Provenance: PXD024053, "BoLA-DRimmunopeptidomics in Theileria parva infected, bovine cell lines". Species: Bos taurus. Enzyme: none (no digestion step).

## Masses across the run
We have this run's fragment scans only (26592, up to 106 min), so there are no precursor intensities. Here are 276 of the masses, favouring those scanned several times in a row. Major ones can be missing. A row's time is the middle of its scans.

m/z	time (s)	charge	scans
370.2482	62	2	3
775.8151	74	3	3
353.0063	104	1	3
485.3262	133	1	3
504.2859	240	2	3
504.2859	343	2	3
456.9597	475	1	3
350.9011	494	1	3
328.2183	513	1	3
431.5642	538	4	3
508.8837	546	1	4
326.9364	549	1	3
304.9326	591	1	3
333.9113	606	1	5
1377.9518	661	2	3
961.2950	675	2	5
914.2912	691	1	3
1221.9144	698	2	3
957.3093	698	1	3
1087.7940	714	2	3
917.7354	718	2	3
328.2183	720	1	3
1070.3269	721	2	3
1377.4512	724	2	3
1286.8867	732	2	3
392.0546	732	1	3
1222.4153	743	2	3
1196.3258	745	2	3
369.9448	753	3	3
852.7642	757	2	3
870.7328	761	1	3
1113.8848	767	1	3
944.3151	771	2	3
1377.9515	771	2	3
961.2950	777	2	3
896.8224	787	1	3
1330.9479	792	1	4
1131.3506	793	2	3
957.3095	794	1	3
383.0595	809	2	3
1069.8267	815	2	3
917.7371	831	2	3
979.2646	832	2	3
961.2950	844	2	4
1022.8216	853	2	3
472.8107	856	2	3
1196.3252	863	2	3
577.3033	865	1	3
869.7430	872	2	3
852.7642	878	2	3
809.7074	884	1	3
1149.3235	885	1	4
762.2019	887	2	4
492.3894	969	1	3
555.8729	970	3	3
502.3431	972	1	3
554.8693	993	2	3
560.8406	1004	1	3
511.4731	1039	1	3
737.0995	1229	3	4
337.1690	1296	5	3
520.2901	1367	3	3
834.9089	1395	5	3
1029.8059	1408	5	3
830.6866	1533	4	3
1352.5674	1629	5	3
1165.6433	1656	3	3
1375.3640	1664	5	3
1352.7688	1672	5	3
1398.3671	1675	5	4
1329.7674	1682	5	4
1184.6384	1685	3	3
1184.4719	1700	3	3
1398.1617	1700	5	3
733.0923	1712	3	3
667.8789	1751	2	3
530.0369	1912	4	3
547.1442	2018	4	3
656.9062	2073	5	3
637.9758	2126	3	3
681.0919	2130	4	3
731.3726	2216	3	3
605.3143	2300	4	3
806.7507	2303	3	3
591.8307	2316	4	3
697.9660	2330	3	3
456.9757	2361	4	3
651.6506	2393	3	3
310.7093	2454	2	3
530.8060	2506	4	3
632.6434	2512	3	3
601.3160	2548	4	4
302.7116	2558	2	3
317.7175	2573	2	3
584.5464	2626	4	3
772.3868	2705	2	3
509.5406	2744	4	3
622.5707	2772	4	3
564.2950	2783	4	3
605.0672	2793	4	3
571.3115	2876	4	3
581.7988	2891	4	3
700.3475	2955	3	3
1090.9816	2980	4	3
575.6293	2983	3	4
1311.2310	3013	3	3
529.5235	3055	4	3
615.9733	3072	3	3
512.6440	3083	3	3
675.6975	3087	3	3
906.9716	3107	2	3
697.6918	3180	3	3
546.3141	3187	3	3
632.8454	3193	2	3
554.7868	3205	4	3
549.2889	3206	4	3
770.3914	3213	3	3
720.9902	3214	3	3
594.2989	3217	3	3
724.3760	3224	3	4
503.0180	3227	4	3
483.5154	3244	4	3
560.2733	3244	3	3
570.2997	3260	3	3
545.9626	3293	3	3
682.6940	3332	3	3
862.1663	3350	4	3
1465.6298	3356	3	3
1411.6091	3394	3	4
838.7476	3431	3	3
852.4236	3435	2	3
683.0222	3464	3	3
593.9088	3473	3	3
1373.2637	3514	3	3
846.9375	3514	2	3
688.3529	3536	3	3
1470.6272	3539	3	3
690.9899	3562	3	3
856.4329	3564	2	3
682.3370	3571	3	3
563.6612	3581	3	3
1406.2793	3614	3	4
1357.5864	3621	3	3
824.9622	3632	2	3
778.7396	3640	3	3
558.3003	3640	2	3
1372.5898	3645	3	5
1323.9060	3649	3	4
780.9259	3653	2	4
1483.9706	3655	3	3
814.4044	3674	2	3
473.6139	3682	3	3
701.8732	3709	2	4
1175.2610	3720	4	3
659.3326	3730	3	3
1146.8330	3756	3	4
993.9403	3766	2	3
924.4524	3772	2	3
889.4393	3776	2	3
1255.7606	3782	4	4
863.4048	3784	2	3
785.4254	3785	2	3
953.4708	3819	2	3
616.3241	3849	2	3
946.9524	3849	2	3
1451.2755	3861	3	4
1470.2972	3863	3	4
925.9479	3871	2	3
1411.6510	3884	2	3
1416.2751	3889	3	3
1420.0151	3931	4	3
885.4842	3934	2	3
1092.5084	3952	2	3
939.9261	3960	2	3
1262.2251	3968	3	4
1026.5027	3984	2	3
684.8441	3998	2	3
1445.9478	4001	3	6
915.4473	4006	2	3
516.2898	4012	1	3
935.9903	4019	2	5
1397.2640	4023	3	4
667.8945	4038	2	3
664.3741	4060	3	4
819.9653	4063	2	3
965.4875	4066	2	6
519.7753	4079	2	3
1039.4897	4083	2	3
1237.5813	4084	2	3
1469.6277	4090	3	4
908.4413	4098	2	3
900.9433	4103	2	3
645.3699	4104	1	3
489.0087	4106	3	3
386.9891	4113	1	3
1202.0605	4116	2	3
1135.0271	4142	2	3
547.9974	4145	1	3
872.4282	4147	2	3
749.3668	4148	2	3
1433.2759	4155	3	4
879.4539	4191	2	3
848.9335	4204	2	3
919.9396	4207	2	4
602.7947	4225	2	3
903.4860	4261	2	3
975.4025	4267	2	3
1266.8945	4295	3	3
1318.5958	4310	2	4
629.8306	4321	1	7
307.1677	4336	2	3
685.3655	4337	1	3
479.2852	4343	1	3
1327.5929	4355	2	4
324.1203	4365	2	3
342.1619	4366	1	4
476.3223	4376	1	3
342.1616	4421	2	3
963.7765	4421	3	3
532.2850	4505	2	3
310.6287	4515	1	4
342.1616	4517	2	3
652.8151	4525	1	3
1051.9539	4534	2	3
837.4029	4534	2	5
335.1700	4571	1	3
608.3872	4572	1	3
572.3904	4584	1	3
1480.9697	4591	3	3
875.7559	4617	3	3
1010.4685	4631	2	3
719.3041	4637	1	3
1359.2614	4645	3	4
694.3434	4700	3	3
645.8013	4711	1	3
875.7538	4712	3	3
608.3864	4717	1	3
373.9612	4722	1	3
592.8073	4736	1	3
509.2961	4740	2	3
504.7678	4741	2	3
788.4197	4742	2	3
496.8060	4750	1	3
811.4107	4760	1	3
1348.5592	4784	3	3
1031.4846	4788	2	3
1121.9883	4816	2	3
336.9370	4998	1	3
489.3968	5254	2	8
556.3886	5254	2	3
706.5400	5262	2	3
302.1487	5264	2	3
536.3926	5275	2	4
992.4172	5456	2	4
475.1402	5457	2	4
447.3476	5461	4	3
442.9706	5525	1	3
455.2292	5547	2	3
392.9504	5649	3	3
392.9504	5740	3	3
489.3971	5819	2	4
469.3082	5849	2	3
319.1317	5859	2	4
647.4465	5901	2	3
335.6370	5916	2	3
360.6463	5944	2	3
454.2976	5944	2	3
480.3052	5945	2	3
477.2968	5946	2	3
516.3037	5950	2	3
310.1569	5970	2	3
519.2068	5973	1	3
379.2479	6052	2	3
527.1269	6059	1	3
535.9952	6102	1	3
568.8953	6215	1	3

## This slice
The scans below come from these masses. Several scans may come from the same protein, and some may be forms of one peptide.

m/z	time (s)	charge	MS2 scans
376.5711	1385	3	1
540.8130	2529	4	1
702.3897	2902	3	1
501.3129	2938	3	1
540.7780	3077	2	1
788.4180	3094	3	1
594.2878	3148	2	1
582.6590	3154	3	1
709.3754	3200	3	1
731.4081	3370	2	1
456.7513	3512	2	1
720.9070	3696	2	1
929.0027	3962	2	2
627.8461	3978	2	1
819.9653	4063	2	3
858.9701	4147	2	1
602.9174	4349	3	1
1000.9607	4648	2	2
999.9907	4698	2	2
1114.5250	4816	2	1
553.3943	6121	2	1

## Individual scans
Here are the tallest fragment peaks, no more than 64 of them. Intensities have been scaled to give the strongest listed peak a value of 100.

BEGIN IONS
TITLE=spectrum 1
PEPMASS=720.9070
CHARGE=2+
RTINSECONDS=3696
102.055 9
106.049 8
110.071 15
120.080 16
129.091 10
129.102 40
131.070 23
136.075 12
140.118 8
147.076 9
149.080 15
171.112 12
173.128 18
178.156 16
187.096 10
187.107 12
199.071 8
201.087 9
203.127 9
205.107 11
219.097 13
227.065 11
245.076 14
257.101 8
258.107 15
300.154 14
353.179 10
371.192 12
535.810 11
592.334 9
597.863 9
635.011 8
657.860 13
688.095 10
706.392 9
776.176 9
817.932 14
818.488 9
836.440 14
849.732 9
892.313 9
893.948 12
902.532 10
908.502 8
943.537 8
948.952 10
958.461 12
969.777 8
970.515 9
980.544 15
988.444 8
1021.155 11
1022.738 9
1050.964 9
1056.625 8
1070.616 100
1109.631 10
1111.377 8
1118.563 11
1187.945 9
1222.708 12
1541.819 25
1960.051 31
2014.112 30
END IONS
Peak annotations:
y10+	1070.616
int GEA	258.107
b3+	300.154
y2+	219.097
b2+	171.112
b12+	1222.708
b4+	371.192
y10++	535.810
b11+	1109.631
y8+	902.532
b4-H2O+	353.179
y2-H2O+	201.087
imm(E)	102.055
Likeliest peptide: LGEAPALRTLSLAE
Confidence in the match: 90%
Alternative assignments: none
From: Transforming growth factor beta activator LRRC32 (LRRC32, E1BAW2)

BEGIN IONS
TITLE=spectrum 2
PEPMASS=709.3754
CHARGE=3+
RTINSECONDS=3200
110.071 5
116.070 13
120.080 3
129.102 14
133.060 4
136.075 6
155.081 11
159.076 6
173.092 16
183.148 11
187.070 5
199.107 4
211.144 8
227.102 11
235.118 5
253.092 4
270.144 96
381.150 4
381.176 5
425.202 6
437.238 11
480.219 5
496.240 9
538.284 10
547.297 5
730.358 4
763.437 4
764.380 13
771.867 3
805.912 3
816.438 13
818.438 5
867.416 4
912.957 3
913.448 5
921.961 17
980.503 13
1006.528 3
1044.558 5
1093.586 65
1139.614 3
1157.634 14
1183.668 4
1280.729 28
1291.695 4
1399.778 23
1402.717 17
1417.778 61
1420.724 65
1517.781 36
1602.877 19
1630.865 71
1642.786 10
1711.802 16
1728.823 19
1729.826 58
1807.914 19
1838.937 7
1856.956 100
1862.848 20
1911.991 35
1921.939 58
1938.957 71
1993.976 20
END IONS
Peak annotations:
b16+	1856.956
y3+	270.144
b14+	1630.865
b9+	1093.586
b12+	1420.724
b13+	1517.781
a14+	1602.877
b12-H2O+	1402.717
y2+	173.092
b8+	980.503
y1+	116.070
y2-H2O+	155.081
int EP	227.102
int EPLP	437.238
int LP-CO	183.148
int PTEPL	538.284
y5+	496.240
int LP	211.144
b16-H2O+	1838.937
int PTEP	425.202
imm(H)	110.071
b9++	547.297
b4+	480.219
y4-H2O+	381.176
b3+	381.150
b6+	730.358
b2+	253.092
int PT	199.107
b7+	867.416
b11+	1291.695
Likeliest peptide: DHQVIHHILPTEPLPEPGP
Confidence in the match: 99%
Alternative assignments: none
From: Methylosome protein WDR77 (WDR77, Q5E9I7)

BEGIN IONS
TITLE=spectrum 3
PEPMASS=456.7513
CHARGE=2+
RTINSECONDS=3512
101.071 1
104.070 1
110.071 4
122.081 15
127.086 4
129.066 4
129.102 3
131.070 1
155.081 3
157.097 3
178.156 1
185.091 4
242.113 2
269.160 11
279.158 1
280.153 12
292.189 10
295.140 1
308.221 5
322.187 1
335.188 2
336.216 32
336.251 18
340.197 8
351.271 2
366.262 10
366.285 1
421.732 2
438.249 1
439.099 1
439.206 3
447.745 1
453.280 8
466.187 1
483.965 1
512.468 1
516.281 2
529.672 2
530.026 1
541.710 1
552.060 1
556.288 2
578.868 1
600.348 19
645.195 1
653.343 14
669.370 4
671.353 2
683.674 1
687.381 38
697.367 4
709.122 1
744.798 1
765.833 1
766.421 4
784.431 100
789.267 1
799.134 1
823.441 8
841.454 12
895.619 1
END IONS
Peak annotations:
y7+	784.431
y6+	687.381
y5+	600.348
int PSFLAH	653.343
y8+	841.454
y2+	269.160
y4+	453.280
y3+	340.197
y8-H2O+	823.441
imm(H)	110.071
int PS	185.091
int GP-CO	127.086
b2+	129.066
y6-H2O+	669.370
y7-H2O+	766.421
int GP	155.081
int PS-CO	157.097
int PSFLA	516.281
y6-H2O++	335.188
int GPS	242.113
a2+	101.071
b4-H2O+	295.140
y3-H2O+	322.187
parent-H2O++	447.745
Likeliest peptide: AGPSFLAHL
Confidence in the match: 99%
Alternative assignments: none
From: Dual specificity protein phosphatase (DUSP5, F1MQM7)

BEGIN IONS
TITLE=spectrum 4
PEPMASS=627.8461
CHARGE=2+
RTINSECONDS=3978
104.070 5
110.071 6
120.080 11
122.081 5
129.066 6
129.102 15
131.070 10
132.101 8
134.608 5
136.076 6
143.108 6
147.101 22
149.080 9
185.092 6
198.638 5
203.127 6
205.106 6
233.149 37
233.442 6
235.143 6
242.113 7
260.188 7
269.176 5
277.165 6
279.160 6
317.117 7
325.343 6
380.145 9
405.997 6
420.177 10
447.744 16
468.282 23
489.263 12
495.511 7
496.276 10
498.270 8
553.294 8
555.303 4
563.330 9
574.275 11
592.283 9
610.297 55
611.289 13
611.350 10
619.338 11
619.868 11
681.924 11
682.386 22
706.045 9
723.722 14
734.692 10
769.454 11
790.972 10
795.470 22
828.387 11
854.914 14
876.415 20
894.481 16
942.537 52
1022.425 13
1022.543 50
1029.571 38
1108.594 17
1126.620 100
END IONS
Relative to scan 3, this peptide measures about 342.19 Da heavier. The peaks in common include scan 3's b2+. Moved by the same mass: scan 3's y2+ to 611.350 (y5+ here), y3+ to 682.386 (y6+ here), y4+ to 795.470 (y7+ here), y5+ to 942.537 (y8+ here), y6+ to 1029.571 (y9+ here).
Peak annotations:
y10+	1126.620
y8+	942.537
b10+	1022.543
y9+	1029.571
y2+	233.149
y7+	795.470
y6+	682.386
b9++	447.744
b9+	894.481
imm(F)	120.080
y5+	611.350
y1+	132.101
b11-H2O++	553.294
int GPS	242.113
int PS	185.092
imm(H)	110.071
b2+	129.066
Likeliest peptide: AGPSFLAHLQTL
Confidence in the match: 99%
Alternative assignments: none
From: Dual specificity protein phosphatase (DUSP5, F1MQM7)

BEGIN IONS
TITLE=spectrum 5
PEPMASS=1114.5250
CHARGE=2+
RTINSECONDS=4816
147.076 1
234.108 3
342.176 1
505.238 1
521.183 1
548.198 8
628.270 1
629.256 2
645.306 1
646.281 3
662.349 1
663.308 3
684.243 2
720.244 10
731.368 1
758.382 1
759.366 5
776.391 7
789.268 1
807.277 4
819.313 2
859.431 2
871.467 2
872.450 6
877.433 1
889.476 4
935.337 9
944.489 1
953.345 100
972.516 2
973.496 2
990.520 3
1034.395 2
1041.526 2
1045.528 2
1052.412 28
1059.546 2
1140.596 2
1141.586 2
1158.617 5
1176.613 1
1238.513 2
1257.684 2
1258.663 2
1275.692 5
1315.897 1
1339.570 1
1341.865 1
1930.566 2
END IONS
Peak annotations:
y9+	953.345
y10+	1052.412
y9-H2O+	935.337
int PGDYD	548.198
b7+	776.391
b8-NH3+	872.450
b7-NH3+	759.366
b12+	1275.692
b11-H2O+	1158.617
b8+	889.476
y2+	234.108
b6+	663.308
b6-NH3+	646.281
b9+	990.520
b12-H2O+	1257.684
b9-H2O+	972.516
b10-H2O+	1059.546
y12+	1238.513
b9-NH3+	973.496
y6+	684.243
b8-H2O+	871.467
y10-H2O+	1034.395
b12-NH3+	1258.663
y13+	1339.570
y1+	147.076
y5+	521.183
b3+	342.176
b11+	1176.613
b7-H2O+	758.382
b4+	505.238
Likeliest peptide: LNNYSALITSVVPGDYDGDSQ
Confidence in the match: 99%
Alternative assignments: none
From: Integrin alpha FG-GAP repeat containing 1 (ITFG1, Q2TBX9)

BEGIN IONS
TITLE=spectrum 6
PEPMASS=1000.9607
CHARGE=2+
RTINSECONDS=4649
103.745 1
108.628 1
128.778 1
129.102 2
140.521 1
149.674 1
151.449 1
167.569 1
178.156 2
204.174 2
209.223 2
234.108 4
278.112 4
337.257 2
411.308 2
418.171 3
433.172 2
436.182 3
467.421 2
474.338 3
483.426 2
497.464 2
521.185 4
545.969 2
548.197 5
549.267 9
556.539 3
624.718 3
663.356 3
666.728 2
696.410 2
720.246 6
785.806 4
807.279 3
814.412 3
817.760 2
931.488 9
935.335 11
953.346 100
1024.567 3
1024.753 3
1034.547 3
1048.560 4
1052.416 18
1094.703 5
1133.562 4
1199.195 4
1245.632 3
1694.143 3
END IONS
Against scan 5, this peptide measures about 227.13 Da lighter. Shared peaks include scan 5's y2+, y5+, y9+ and y10+. Moved by the same mass: that scan's b4+ to 278.112 (b2+ here), b6+ to 436.182 (b4+ here), b7+ to 549.267 (b5+ here), b12+ to 1048.560 (b10+ here).
Peak annotations:
y9+	953.346
y10+	1052.416
y9-H2O+	935.335
b9-H2O+	931.488
b5+	549.267
int PGDYD	548.197
y2+	234.108
b10+	1048.560
y5+	521.185
b2+	278.112
b4-H2O+	418.171
b4+	436.182
int PGDY	433.172
Likeliest peptide: NYSALITSVVPGDYDGDSQ
Confidence in the match: 90%
Alternative assignments: none
From: Integrin alpha FG-GAP repeat containing 1 (ITFG1, Q2TBX9)

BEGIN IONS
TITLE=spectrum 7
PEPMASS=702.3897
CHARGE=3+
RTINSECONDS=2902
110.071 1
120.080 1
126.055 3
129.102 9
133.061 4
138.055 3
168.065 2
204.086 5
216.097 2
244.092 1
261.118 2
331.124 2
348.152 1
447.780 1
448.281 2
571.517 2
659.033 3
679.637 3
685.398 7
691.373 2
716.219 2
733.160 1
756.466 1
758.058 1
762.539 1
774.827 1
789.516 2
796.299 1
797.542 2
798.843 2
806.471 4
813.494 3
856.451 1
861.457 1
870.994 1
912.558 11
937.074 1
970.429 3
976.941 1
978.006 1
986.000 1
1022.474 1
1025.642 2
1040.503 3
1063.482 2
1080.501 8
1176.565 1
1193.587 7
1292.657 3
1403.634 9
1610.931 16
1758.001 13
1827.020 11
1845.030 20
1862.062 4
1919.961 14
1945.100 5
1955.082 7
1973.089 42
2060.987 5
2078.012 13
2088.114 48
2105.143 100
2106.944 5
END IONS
Peak annotations:
parent+	2105.143
b17+	1973.089
b16+	1845.030
b14+	1610.931
b15+	1758.001
b16-H2O+	1827.020
b8+	912.558
y9+	1080.501
y10+	1193.587
b17-H2O+	1955.082
b6+	685.398
a17+	1945.100
y1+	133.061
y11+	1292.657
b7+	813.494
b9+	1025.642
y9-NH3+	1063.482
y3-NH3+	331.124
y2+	261.118
y3+	348.152
y10-NH3+	1176.565
b15-NH3++	870.994
y2-NH3+	244.092
imm(F)	120.080
b8-H2O++	447.780
Likeliest peptide: TRQVSLKVISNRLDFSQN
Confidence in the match: 90%
Alternative assignments: none
From: Glycosylated lysosomal membrane protein (GLMP, Q0P5L7)

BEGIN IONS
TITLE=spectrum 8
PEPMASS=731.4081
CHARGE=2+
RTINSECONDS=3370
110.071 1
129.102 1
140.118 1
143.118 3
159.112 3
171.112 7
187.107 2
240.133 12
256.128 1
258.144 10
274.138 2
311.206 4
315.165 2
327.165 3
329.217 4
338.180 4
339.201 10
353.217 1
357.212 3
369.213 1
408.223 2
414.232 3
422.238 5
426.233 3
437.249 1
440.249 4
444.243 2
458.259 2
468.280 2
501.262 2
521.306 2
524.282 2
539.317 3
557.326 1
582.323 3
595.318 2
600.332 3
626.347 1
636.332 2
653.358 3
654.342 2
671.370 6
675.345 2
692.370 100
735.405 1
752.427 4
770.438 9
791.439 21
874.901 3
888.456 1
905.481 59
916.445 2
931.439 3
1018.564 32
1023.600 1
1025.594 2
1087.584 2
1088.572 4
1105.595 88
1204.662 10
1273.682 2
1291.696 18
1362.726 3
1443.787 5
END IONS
Peak annotations:
y6+	692.370
y10+	1105.595
y8+	905.481
y9+	1018.564
y7+	791.439
y12+	1291.696
b3-H2O+	240.133
b4-H2O+	339.201
y11+	1204.662
b3+	258.144
b8+	770.438
b2+	171.112
b7+	671.370
a4+	329.217
b8-H2O+	752.427
y10-NH3+	1088.572
y2+	338.180
b5-H2O+	426.233
int VSLN	414.232
b6-H2O+	539.317
b7-H2O+	653.358
int SV-CO	159.112
a2+	143.118
y13+	1362.726
b4+	357.212
y5+	595.318
y10-H2O+	1087.584
y12-H2O+	1273.682
int SV	187.107
int SLN	315.165
b7-NH3+	654.342
int SVS	274.138
y4+	524.282
b5+	444.243
y6-NH3+	675.345
b6+	557.326
y8-NH3+	888.456
int PAS	256.128
y3+	437.249
Likeliest peptide: VASVSLNVPASVRY
Confidence in the match: 99%
Alternative assignments: none
From: Cytochrome b-c1 complex subunit Rieske, mitochondrial (UQCRFS1, P13272)

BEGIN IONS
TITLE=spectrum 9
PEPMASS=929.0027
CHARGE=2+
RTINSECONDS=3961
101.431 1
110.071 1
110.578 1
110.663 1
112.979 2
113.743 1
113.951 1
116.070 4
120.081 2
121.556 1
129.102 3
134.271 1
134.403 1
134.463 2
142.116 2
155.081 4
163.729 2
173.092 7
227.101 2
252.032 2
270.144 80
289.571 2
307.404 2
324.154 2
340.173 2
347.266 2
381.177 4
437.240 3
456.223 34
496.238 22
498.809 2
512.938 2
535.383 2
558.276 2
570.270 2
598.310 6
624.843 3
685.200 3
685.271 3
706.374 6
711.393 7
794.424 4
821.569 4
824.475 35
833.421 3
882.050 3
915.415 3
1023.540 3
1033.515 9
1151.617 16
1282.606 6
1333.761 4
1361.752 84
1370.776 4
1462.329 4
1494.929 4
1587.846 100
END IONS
Compared with scan 2, this peptide measures about 269.11 Da lighter. Recurring here: that scan's y1+, y2+, y3+ and y5+. Shifted by that mass: that scan's b7+ to 598.310 (b5+ here), b8+ to 711.393 (b6+ here), b9+ to 824.475 (b7+ here), b12+ to 1151.617 (b10+ here), b14+ to 1361.752 (b12+ here).
Peak annotations:
b14+	1587.846
b12+	1361.752
y3+	270.144
b7+	824.475
y5+	496.238
b10+	1151.617
y10+	1033.515
b6+	711.393
y2+	173.092
b5+	598.310
y7+	706.374
y4-H2O+	381.177
a12+	1333.761
y2-H2O+	155.081
b14++	794.424
y1+	116.070
b11++	624.843
int EPLP	437.240
int PEP	324.154
int EP	227.101
imm(H)	110.071
Likeliest peptide: [Gln->pyro-Glu]-QVIHHILPTEPLPEPGP
Confidence in the match: 99%
Alternative assignments: none
From: Methylosome protein WDR77 (WDR77, Q5E9I7)

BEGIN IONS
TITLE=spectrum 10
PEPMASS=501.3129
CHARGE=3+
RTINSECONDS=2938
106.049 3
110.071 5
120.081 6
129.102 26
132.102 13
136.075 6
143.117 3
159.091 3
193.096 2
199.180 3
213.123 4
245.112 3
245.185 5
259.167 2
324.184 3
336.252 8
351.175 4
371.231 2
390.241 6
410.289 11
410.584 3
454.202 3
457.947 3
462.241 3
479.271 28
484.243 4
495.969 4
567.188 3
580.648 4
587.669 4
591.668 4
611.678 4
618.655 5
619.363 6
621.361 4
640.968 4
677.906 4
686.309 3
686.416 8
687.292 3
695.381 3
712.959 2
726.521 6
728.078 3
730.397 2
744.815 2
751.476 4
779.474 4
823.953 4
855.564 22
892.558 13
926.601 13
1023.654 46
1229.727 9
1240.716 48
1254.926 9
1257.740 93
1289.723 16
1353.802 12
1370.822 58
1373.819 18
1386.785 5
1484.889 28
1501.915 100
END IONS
Peak annotations:
parent+	1501.915
b11+	1257.740
b12+	1370.822
b11-NH3+	1240.716
y9+	1023.654
b4+	479.271
y7+	855.564
y12+	1373.819
y1+	132.102
y8+	926.601
b12-NH3+	1353.802
y6+	726.521
y2+	245.185
imm(H)	110.071
int NVH	351.175
b6++	324.184
b4-NH3+	462.241
Likeliest peptide: KNVHPAEVRLLIL
Confidence in the match: 99%
Alternative assignments: none
From: Nucleoporin 210 (NUP210, F1MPW7)

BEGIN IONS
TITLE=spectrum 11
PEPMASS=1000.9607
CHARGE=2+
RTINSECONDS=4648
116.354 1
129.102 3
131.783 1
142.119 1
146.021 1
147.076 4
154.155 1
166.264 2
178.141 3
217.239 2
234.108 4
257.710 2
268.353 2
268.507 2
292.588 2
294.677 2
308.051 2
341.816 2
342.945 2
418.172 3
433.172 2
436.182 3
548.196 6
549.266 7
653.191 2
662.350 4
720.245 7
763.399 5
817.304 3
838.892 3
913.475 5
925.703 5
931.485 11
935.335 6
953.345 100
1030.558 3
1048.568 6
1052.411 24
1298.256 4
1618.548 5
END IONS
Same precursor as scan 6 and at about the same time. Shared peaks include scan 6's b4+, b5+, b10+, y2+, y9+ and y10+.
Peak annotations:
y9+	953.345
y10+	1052.411
b9-H2O+	931.485
b5+	549.266
y9-H2O+	935.335
b10+	1048.568
int PGDYD	548.196
b7+	763.399
b6+	662.350
y1+	147.076
y2+	234.108
b4+	436.182
b10-H2O+	1030.558
b4-H2O+	418.172
int PGDY	433.172
Likeliest peptide: NYSALITSVVPGDYDGDSQ
Confidence in the match: 90%
Alternative assignments: none
From: Integrin alpha FG-GAP repeat containing 1 (ITFG1, Q2TBX9)

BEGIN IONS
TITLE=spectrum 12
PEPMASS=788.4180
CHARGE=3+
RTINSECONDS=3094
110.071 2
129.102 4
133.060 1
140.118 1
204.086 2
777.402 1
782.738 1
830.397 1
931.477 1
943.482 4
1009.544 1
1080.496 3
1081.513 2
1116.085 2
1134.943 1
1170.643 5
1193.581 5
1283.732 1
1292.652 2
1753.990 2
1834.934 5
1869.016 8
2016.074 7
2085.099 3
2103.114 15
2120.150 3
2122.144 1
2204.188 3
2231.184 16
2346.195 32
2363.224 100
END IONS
Compared with scan 7, this peptide measures about 258.08 Da heavier. The peaks in common include that scan's y1+, y9+, y10+ and y11+. Shifted by that mass: scan 7's b6+ to 943.482 (b8+ here), b8+ to 1170.643 (b10+ here), b9+ to 1283.732 (b11+ here), b14+ to 1869.016 (b16+ here), b15+ to 2016.074 (b17+ here).
Peak annotations:
parent+	2363.224
b19+	2231.184
b18+	2103.114
b16+	1869.016
b17+	2016.074
y10+	1193.581
b10+	1170.643
b8+	943.482
y9+	1080.496
b18-H2O+	2085.099
b19++	1116.085
b15+	1753.990
y11+	1292.652
b11+	1283.732
y1+	133.060
b7+	830.397
parent-NH3+++	782.738
Likeliest peptide: EETRQVSLKVISNRLDFSQN
Confidence in the match: 99%
Alternative assignments: none
From: Glycosylated lysosomal membrane protein (GLMP, Q0P5L7)

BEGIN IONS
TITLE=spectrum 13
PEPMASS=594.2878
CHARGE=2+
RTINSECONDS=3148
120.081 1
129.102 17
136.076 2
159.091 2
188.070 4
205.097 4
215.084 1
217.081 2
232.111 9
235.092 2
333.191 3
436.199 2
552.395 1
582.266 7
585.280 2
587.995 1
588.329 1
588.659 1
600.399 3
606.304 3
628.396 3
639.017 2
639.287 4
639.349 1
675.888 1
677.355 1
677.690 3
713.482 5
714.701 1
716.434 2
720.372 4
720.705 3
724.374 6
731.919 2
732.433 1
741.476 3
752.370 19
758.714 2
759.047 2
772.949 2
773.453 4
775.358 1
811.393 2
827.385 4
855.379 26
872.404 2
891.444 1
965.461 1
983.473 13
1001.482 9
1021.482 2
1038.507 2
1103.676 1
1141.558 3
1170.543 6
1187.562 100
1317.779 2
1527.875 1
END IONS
Peak annotations:
parent+	1187.562
b7+	855.379
b6+	752.370
b8+	983.473
b4+	582.266
a6+	724.374
a7+	827.385
b5+	639.287
y1+	205.097
y2+	333.191
y5+	606.304
y3+	436.199
imm(W)	159.091
parent-H2O++	585.280
imm(Y)	136.076
imm(F)	120.081
b8-H2O+	965.461
Likeliest peptide: RFYDGICKW
Confidence in the match: 90%
Alternative assignments: none
From: Menin (MEN1, Q0P5I0)
Another precursor seems to contribute: RKLMVIFSKVDLNTD (3+), giving y2+ 235.092, b5+ 628.396, b6+ 741.476, y8+ 891.444, y9+ 1038.507, b9+ 1103.676

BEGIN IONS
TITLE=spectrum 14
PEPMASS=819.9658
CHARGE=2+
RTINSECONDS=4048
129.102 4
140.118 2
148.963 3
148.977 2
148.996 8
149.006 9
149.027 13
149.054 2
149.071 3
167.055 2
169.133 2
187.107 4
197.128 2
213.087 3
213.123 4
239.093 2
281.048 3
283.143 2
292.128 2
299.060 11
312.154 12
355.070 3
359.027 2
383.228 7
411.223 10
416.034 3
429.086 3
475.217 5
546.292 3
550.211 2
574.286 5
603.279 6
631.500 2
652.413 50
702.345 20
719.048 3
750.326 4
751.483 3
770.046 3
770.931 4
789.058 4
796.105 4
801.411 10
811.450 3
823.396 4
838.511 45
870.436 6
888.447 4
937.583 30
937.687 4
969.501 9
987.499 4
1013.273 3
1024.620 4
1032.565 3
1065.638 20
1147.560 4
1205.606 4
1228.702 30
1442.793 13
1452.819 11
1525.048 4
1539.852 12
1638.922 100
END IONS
Peak annotations:
parent+	1638.922
y6+	652.413
y8+	838.511
y9+	937.583
y11+	1228.702
b6+	702.345
y10+	1065.638
y13+	1442.793
b3+	312.154
y14+	1539.852
b13+	1452.819
b4+	411.223
b7+	801.411
b9-H2O+	969.501
a4+	383.228
b8-H2O+	870.436
int PDVYQ	603.279
b5+	574.286
int PDVY	475.217
y2+	187.107
b8+	888.447
y7+	751.483
int PD	213.087
a5+	546.292
parent-NH3++	811.450
b2+	197.128
int YQ	292.128
a2+	169.133
Likeliest peptide: VPDVYQVSVPVRLPA
Confidence in the match: 99%
Alternative assignments: none
From: Alpha-mannosidase (MAN2A2, E1BGJ4)

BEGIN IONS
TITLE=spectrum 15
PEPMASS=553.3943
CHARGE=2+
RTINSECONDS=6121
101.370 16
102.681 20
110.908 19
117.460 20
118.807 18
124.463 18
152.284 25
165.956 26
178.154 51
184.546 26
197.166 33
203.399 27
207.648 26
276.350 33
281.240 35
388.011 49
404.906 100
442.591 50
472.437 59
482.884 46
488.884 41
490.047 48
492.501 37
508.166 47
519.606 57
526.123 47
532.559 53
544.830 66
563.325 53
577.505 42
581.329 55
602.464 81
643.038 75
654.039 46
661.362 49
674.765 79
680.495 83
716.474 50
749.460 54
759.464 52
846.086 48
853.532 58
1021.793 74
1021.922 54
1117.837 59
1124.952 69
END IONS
Peak annotations: none
Likeliest peptide: not identified

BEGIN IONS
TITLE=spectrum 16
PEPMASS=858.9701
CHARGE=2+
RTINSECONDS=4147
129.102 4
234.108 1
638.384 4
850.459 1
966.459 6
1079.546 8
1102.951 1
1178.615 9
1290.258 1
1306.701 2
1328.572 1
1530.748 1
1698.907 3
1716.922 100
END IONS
Peak annotations:
parent+	1716.922
y10+	1178.615
y9+	1079.546
y8+	966.459
b6+	638.384
y11+	1306.701
parent-NH3++	850.459
y2+	234.108
Likeliest peptide: [Gln->pyro-Glu]-QVSLKVISNRLDFSQ
Confidence in the match: 90%
Alternative assignments: none
From: Glycosylated lysosomal membrane protein (GLMP, Q0P5L7)

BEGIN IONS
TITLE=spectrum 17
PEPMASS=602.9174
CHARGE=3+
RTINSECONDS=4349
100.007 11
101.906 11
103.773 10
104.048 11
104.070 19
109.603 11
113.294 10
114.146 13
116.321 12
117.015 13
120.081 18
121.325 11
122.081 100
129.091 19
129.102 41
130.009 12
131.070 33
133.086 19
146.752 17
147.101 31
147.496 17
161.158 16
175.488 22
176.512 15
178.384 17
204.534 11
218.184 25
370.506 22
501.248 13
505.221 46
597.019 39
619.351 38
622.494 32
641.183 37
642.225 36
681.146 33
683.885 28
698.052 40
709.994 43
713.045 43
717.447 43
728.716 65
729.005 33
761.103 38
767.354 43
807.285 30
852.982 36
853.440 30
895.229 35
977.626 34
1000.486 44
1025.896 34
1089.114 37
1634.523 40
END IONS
Peak annotations: none
Likeliest peptide: no peptide assigned

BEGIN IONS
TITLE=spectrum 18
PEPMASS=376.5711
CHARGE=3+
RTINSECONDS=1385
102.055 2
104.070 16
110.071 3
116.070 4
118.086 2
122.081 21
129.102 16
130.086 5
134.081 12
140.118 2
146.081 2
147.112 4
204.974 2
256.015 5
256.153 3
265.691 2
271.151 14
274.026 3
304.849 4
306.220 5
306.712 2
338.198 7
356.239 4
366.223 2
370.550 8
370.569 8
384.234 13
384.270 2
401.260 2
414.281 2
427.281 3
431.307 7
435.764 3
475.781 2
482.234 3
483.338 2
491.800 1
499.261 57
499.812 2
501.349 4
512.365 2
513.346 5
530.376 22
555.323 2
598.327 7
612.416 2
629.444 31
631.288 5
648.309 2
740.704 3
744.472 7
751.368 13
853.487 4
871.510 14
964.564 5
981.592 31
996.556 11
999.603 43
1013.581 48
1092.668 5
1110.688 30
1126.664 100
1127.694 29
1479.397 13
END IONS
Peak annotations:
b4+	499.261
b8+	981.592
y5+	629.444
parent+	1127.694
y4+	530.376
y1-H2O+	129.102
b2+	271.151
b3+	384.234
parent-H2O+++	370.569
b5+	598.327
y6+	744.472
y3+	431.307
y1-NH3+	130.086
y4-NH3+	513.346
b8-NH3+	964.564
a3+	356.239
y1+	147.112
b4-NH3+	482.234
y4-H2O+	512.365
b3-H2O+	366.223
int VVRK	483.338
y3-NH3+	414.281
y5-NH3++	306.712
int VRK	384.270
y4++	265.691
y5-NH3+	612.416
Likeliest peptide: RNLDVVRKK
Confidence in the match: 99%
Alternative assignments: none
From: RNA-binding protein 42 (RBM42, Q0P5L0)

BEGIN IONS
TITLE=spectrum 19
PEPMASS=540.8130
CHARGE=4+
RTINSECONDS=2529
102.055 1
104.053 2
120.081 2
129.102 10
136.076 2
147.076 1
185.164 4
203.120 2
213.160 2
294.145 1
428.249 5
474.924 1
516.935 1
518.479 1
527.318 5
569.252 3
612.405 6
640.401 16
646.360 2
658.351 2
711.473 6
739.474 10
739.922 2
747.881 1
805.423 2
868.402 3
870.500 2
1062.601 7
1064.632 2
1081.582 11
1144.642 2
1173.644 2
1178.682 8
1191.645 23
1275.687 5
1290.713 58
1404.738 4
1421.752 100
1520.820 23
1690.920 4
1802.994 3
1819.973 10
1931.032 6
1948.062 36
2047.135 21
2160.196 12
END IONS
Peak annotations:
y11+	1421.752
y10+	1290.713
y16+	1948.062
y9+	1191.645
y12+	1520.820
y17+	2047.135
b6+	640.401
y15+	1819.973
b7+	739.474
y8+	1062.601
a6+	612.405
a7+	711.473
y16-NH3+	1931.032
b5+	527.318
int KEGL	428.249
y14+	1690.920
a2+	185.164
y11-NH3+	1404.738
y9-H2O+	1173.644
imm(M)	104.053
imm(F)	120.081
b2+	213.160
y1+	147.076
imm(E)	102.055
y2+	294.145
Likeliest peptide: LVKEGLVMVEVRKEKQFQ
Confidence in the match: 99%
Alternative assignments: none
From: Staphylococcal nuclease domain-containing protein 1 (SND1, Q863B3)

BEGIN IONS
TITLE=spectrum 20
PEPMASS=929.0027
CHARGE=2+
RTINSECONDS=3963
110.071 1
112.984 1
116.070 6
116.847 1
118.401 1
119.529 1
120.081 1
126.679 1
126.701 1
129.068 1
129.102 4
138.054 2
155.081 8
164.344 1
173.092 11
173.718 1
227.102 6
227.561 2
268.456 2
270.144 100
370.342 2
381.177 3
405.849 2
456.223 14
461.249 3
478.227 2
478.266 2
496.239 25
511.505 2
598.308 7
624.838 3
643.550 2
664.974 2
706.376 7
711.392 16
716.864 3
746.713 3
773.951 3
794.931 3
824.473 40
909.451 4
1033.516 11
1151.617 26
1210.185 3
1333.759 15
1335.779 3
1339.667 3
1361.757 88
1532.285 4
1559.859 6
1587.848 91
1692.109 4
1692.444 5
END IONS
The same precursor as scan 9 and at about the same time. Shared peaks include scan 9's b12+, b14+, y1+, y2+, y3+, y5+, y7+ and y10+.
Peak annotations:
y3+	270.144
b14+	1587.848
b12+	1361.757
b7+	824.473
b10+	1151.617
y5+	496.239
b6+	711.392
a12+	1333.759
y10+	1033.516
y2+	173.092
y2-H2O+	155.081
y7+	706.376
b5+	598.308
y1+	116.070
a14+	1559.859
int EP	227.102
b4+	461.249
y4-H2O+	381.177
b11++	624.838
y5-H2O+	478.227
imm(H)	110.071
Likeliest peptide: [Gln->pyro-Glu]-QVIHHILPTEPLPEPGP
Confidence in the match: 99%
Alternative assignments: none
From: Methylosome protein WDR77 (WDR77, Q5E9I7)

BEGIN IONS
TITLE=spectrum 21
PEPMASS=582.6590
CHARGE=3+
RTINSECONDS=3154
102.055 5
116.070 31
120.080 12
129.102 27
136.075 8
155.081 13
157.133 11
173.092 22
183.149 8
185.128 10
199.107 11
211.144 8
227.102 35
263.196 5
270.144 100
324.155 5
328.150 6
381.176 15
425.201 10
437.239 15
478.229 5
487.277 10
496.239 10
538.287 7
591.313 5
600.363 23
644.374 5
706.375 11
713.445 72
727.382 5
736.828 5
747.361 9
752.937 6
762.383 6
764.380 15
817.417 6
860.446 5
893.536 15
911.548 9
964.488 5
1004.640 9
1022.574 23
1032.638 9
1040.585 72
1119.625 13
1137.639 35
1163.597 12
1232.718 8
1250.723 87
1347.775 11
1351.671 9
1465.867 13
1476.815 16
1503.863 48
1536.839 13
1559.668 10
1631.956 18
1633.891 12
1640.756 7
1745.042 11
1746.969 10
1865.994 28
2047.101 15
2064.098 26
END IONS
Compared with scan 2, this peptide measures about 380.15 Da lighter. The peaks in common include scan 2's y1+, y2+, y3+ and y5+. Shifted by that mass: that scan's b7+ to 487.277 (b4+ here), b8+ to 600.363 (b5+ here), b9+ to 713.445 (b6+ here), b11+ to 911.548 (b8+ here), b12+ to 1040.585 (b9+ here).
Peak annotations:
y3+	270.144
b11+	1250.723
b6+	713.445
b9+	1040.585
int EP	227.102
b10+	1137.639
y1+	116.070
b9-H2O+	1022.574
b5+	600.363
y2+	173.092
b13+	1476.815
int EPLP	437.239
y4-H2O+	381.176
b8-H2O+	893.536
y2-H2O+	155.081
b10-H2O+	1119.625
b12+	1347.775
int PT	199.107
y7+	706.375
y5+	496.239
int PTEP	425.201
b4+	487.277
b8+	911.548
b11-H2O+	1232.718
int LP	211.144
int LP-CO	183.149
int PTEPL	538.287
int PTE	328.150
imm(E)	102.055
y5-H2O+	478.229
y6-H2O+	591.313
int PEP	324.155
Likeliest peptide: VIHHILPTEPLPEPGP
Confidence in the match: 99%
Alternative assignments: none
From: Methylosome protein WDR77 (WDR77, Q5E9I7)

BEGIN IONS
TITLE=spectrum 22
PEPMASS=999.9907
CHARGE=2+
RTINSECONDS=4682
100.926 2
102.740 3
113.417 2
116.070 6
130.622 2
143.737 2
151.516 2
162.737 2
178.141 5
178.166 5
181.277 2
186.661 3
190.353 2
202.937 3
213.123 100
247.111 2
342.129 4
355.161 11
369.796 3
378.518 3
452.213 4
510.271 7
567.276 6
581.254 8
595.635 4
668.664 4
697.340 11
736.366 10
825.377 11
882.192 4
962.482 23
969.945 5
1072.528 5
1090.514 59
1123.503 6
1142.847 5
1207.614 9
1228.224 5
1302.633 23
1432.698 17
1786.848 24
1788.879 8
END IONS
Peak annotations:
y2+	213.123
y11-H2O+	1090.514
b17+	1786.848
y13+	1302.633
b9+	962.482
b13+	1432.698
b6+	697.340
int EPGA	355.161
int PEPGAE	581.254
int PPAPF	510.271
y6+	567.276
y1+	116.070
int PDE	342.129
y5-H2O+	452.213
Likeliest peptide: LPDELEPPAPFPEPGAEPP
Confidence in the match: 90%
Alternative assignments: none
From: Hermansky-Pudlak syndrome 6 protein homolog (HPS6, A2VDT8)

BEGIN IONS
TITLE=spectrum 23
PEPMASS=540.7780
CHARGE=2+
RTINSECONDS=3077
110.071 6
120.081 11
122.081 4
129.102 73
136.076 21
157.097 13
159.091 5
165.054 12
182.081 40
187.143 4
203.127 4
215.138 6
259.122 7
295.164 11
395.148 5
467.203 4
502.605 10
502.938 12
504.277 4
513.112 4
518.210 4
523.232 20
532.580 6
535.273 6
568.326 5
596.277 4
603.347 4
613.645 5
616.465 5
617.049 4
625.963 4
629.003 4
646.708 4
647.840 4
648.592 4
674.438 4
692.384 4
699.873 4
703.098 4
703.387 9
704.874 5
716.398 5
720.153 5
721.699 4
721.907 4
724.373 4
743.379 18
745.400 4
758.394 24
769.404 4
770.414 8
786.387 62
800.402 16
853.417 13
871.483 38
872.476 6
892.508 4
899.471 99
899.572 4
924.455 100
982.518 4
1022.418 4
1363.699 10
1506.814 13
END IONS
Peak annotations:
y7+	924.455
b8+	899.471
a2+	129.102
b7+	786.387
y1+	182.081
a7+	758.394
imm(Y)	136.076
y6+	853.417
b2+	157.097
y2+	295.164
imm(W)	159.091
y5+	724.373
Likeliest peptide: GVAERSWLY
Confidence in the match: 90%
Alternative assignments: none
From: Menin (MEN1, Q0P5I0)

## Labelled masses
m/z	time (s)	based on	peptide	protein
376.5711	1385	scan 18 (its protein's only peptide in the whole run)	RNLDVVRKK	RBM42 (rests on one peptide)
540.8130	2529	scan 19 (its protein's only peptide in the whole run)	LVKEGLVMVEVRKEKQFQ	SND1 (rests on one peptide)
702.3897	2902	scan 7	TRQVSLKVISNRLDFSQN	GLMP
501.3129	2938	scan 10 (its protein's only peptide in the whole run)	KNVHPAEVRLLIL	NUP210 (rests on one peptide)
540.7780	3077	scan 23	GVAERSWLY	MEN1
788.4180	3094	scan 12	EETRQVSLKVISNRLDFSQN	GLMP
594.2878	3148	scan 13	RFYDGICKW	MEN1
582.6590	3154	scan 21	VIHHILPTEPLPEPGP	WDR77
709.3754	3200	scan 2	DHQVIHHILPTEPLPEPGP	WDR77
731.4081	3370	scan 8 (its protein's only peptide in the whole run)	VASVSLNVPASVRY	UQCRFS1 (rests on one peptide)
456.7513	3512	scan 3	AGPSFLAHL	DUSP5
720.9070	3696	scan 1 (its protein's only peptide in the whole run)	LGEAPALRTLSLAE	LRRC32 (rests on one peptide)
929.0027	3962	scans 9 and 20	[Gln->pyro-Glu]-QVIHHILPTEPLPEPGP	WDR77
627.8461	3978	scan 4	AGPSFLAHLQTL	DUSP5
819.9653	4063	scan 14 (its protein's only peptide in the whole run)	VPDVYQVSVPVRLPA	MAN2A2 (rests on one peptide)
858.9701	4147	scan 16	[Gln->pyro-Glu]-QVSLKVISNRLDFSQ	GLMP
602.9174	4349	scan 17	not assigned	-
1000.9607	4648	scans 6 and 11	NYSALITSVVPGDYDGDSQ	ITFG1
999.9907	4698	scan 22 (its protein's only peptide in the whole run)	LPDELEPPAPFPEPGAEPP	HPS6 (rests on one peptide)
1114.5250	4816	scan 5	LNNYSALITSVVPGDYDGDSQ	ITFG1
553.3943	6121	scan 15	not assigned	-

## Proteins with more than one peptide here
- Scans 2, 9, 20 and 21: 3 peptides of Methylosome protein WDR77 (WDR77, Q5E9I7). These scans cover residues 319-337 of its 342 residues.
- Scans 3 and 4: 2 peptides of Dual specificity protein phosphatase (DUSP5, F1MQM7). These scans cover residues 407-418 of its 457 residues.
- Scans 5, 6 and 11: 2 peptides of Integrin alpha FG-GAP repeat containing 1 (ITFG1, Q2TBX9). These scans cover residues 93-113 of its 611 residues.
- Scans 7, 12 and 16: 3 peptides of Glycosylated lysosomal membrane protein (GLMP, Q0P5L7). These scans cover residues 34-53 of its 404 residues.
- Scans 13 and 23: 2 peptides of Menin (MEN1, Q0P5I0). These scans cover residues 214-222 and 415-423 of its 610 residues.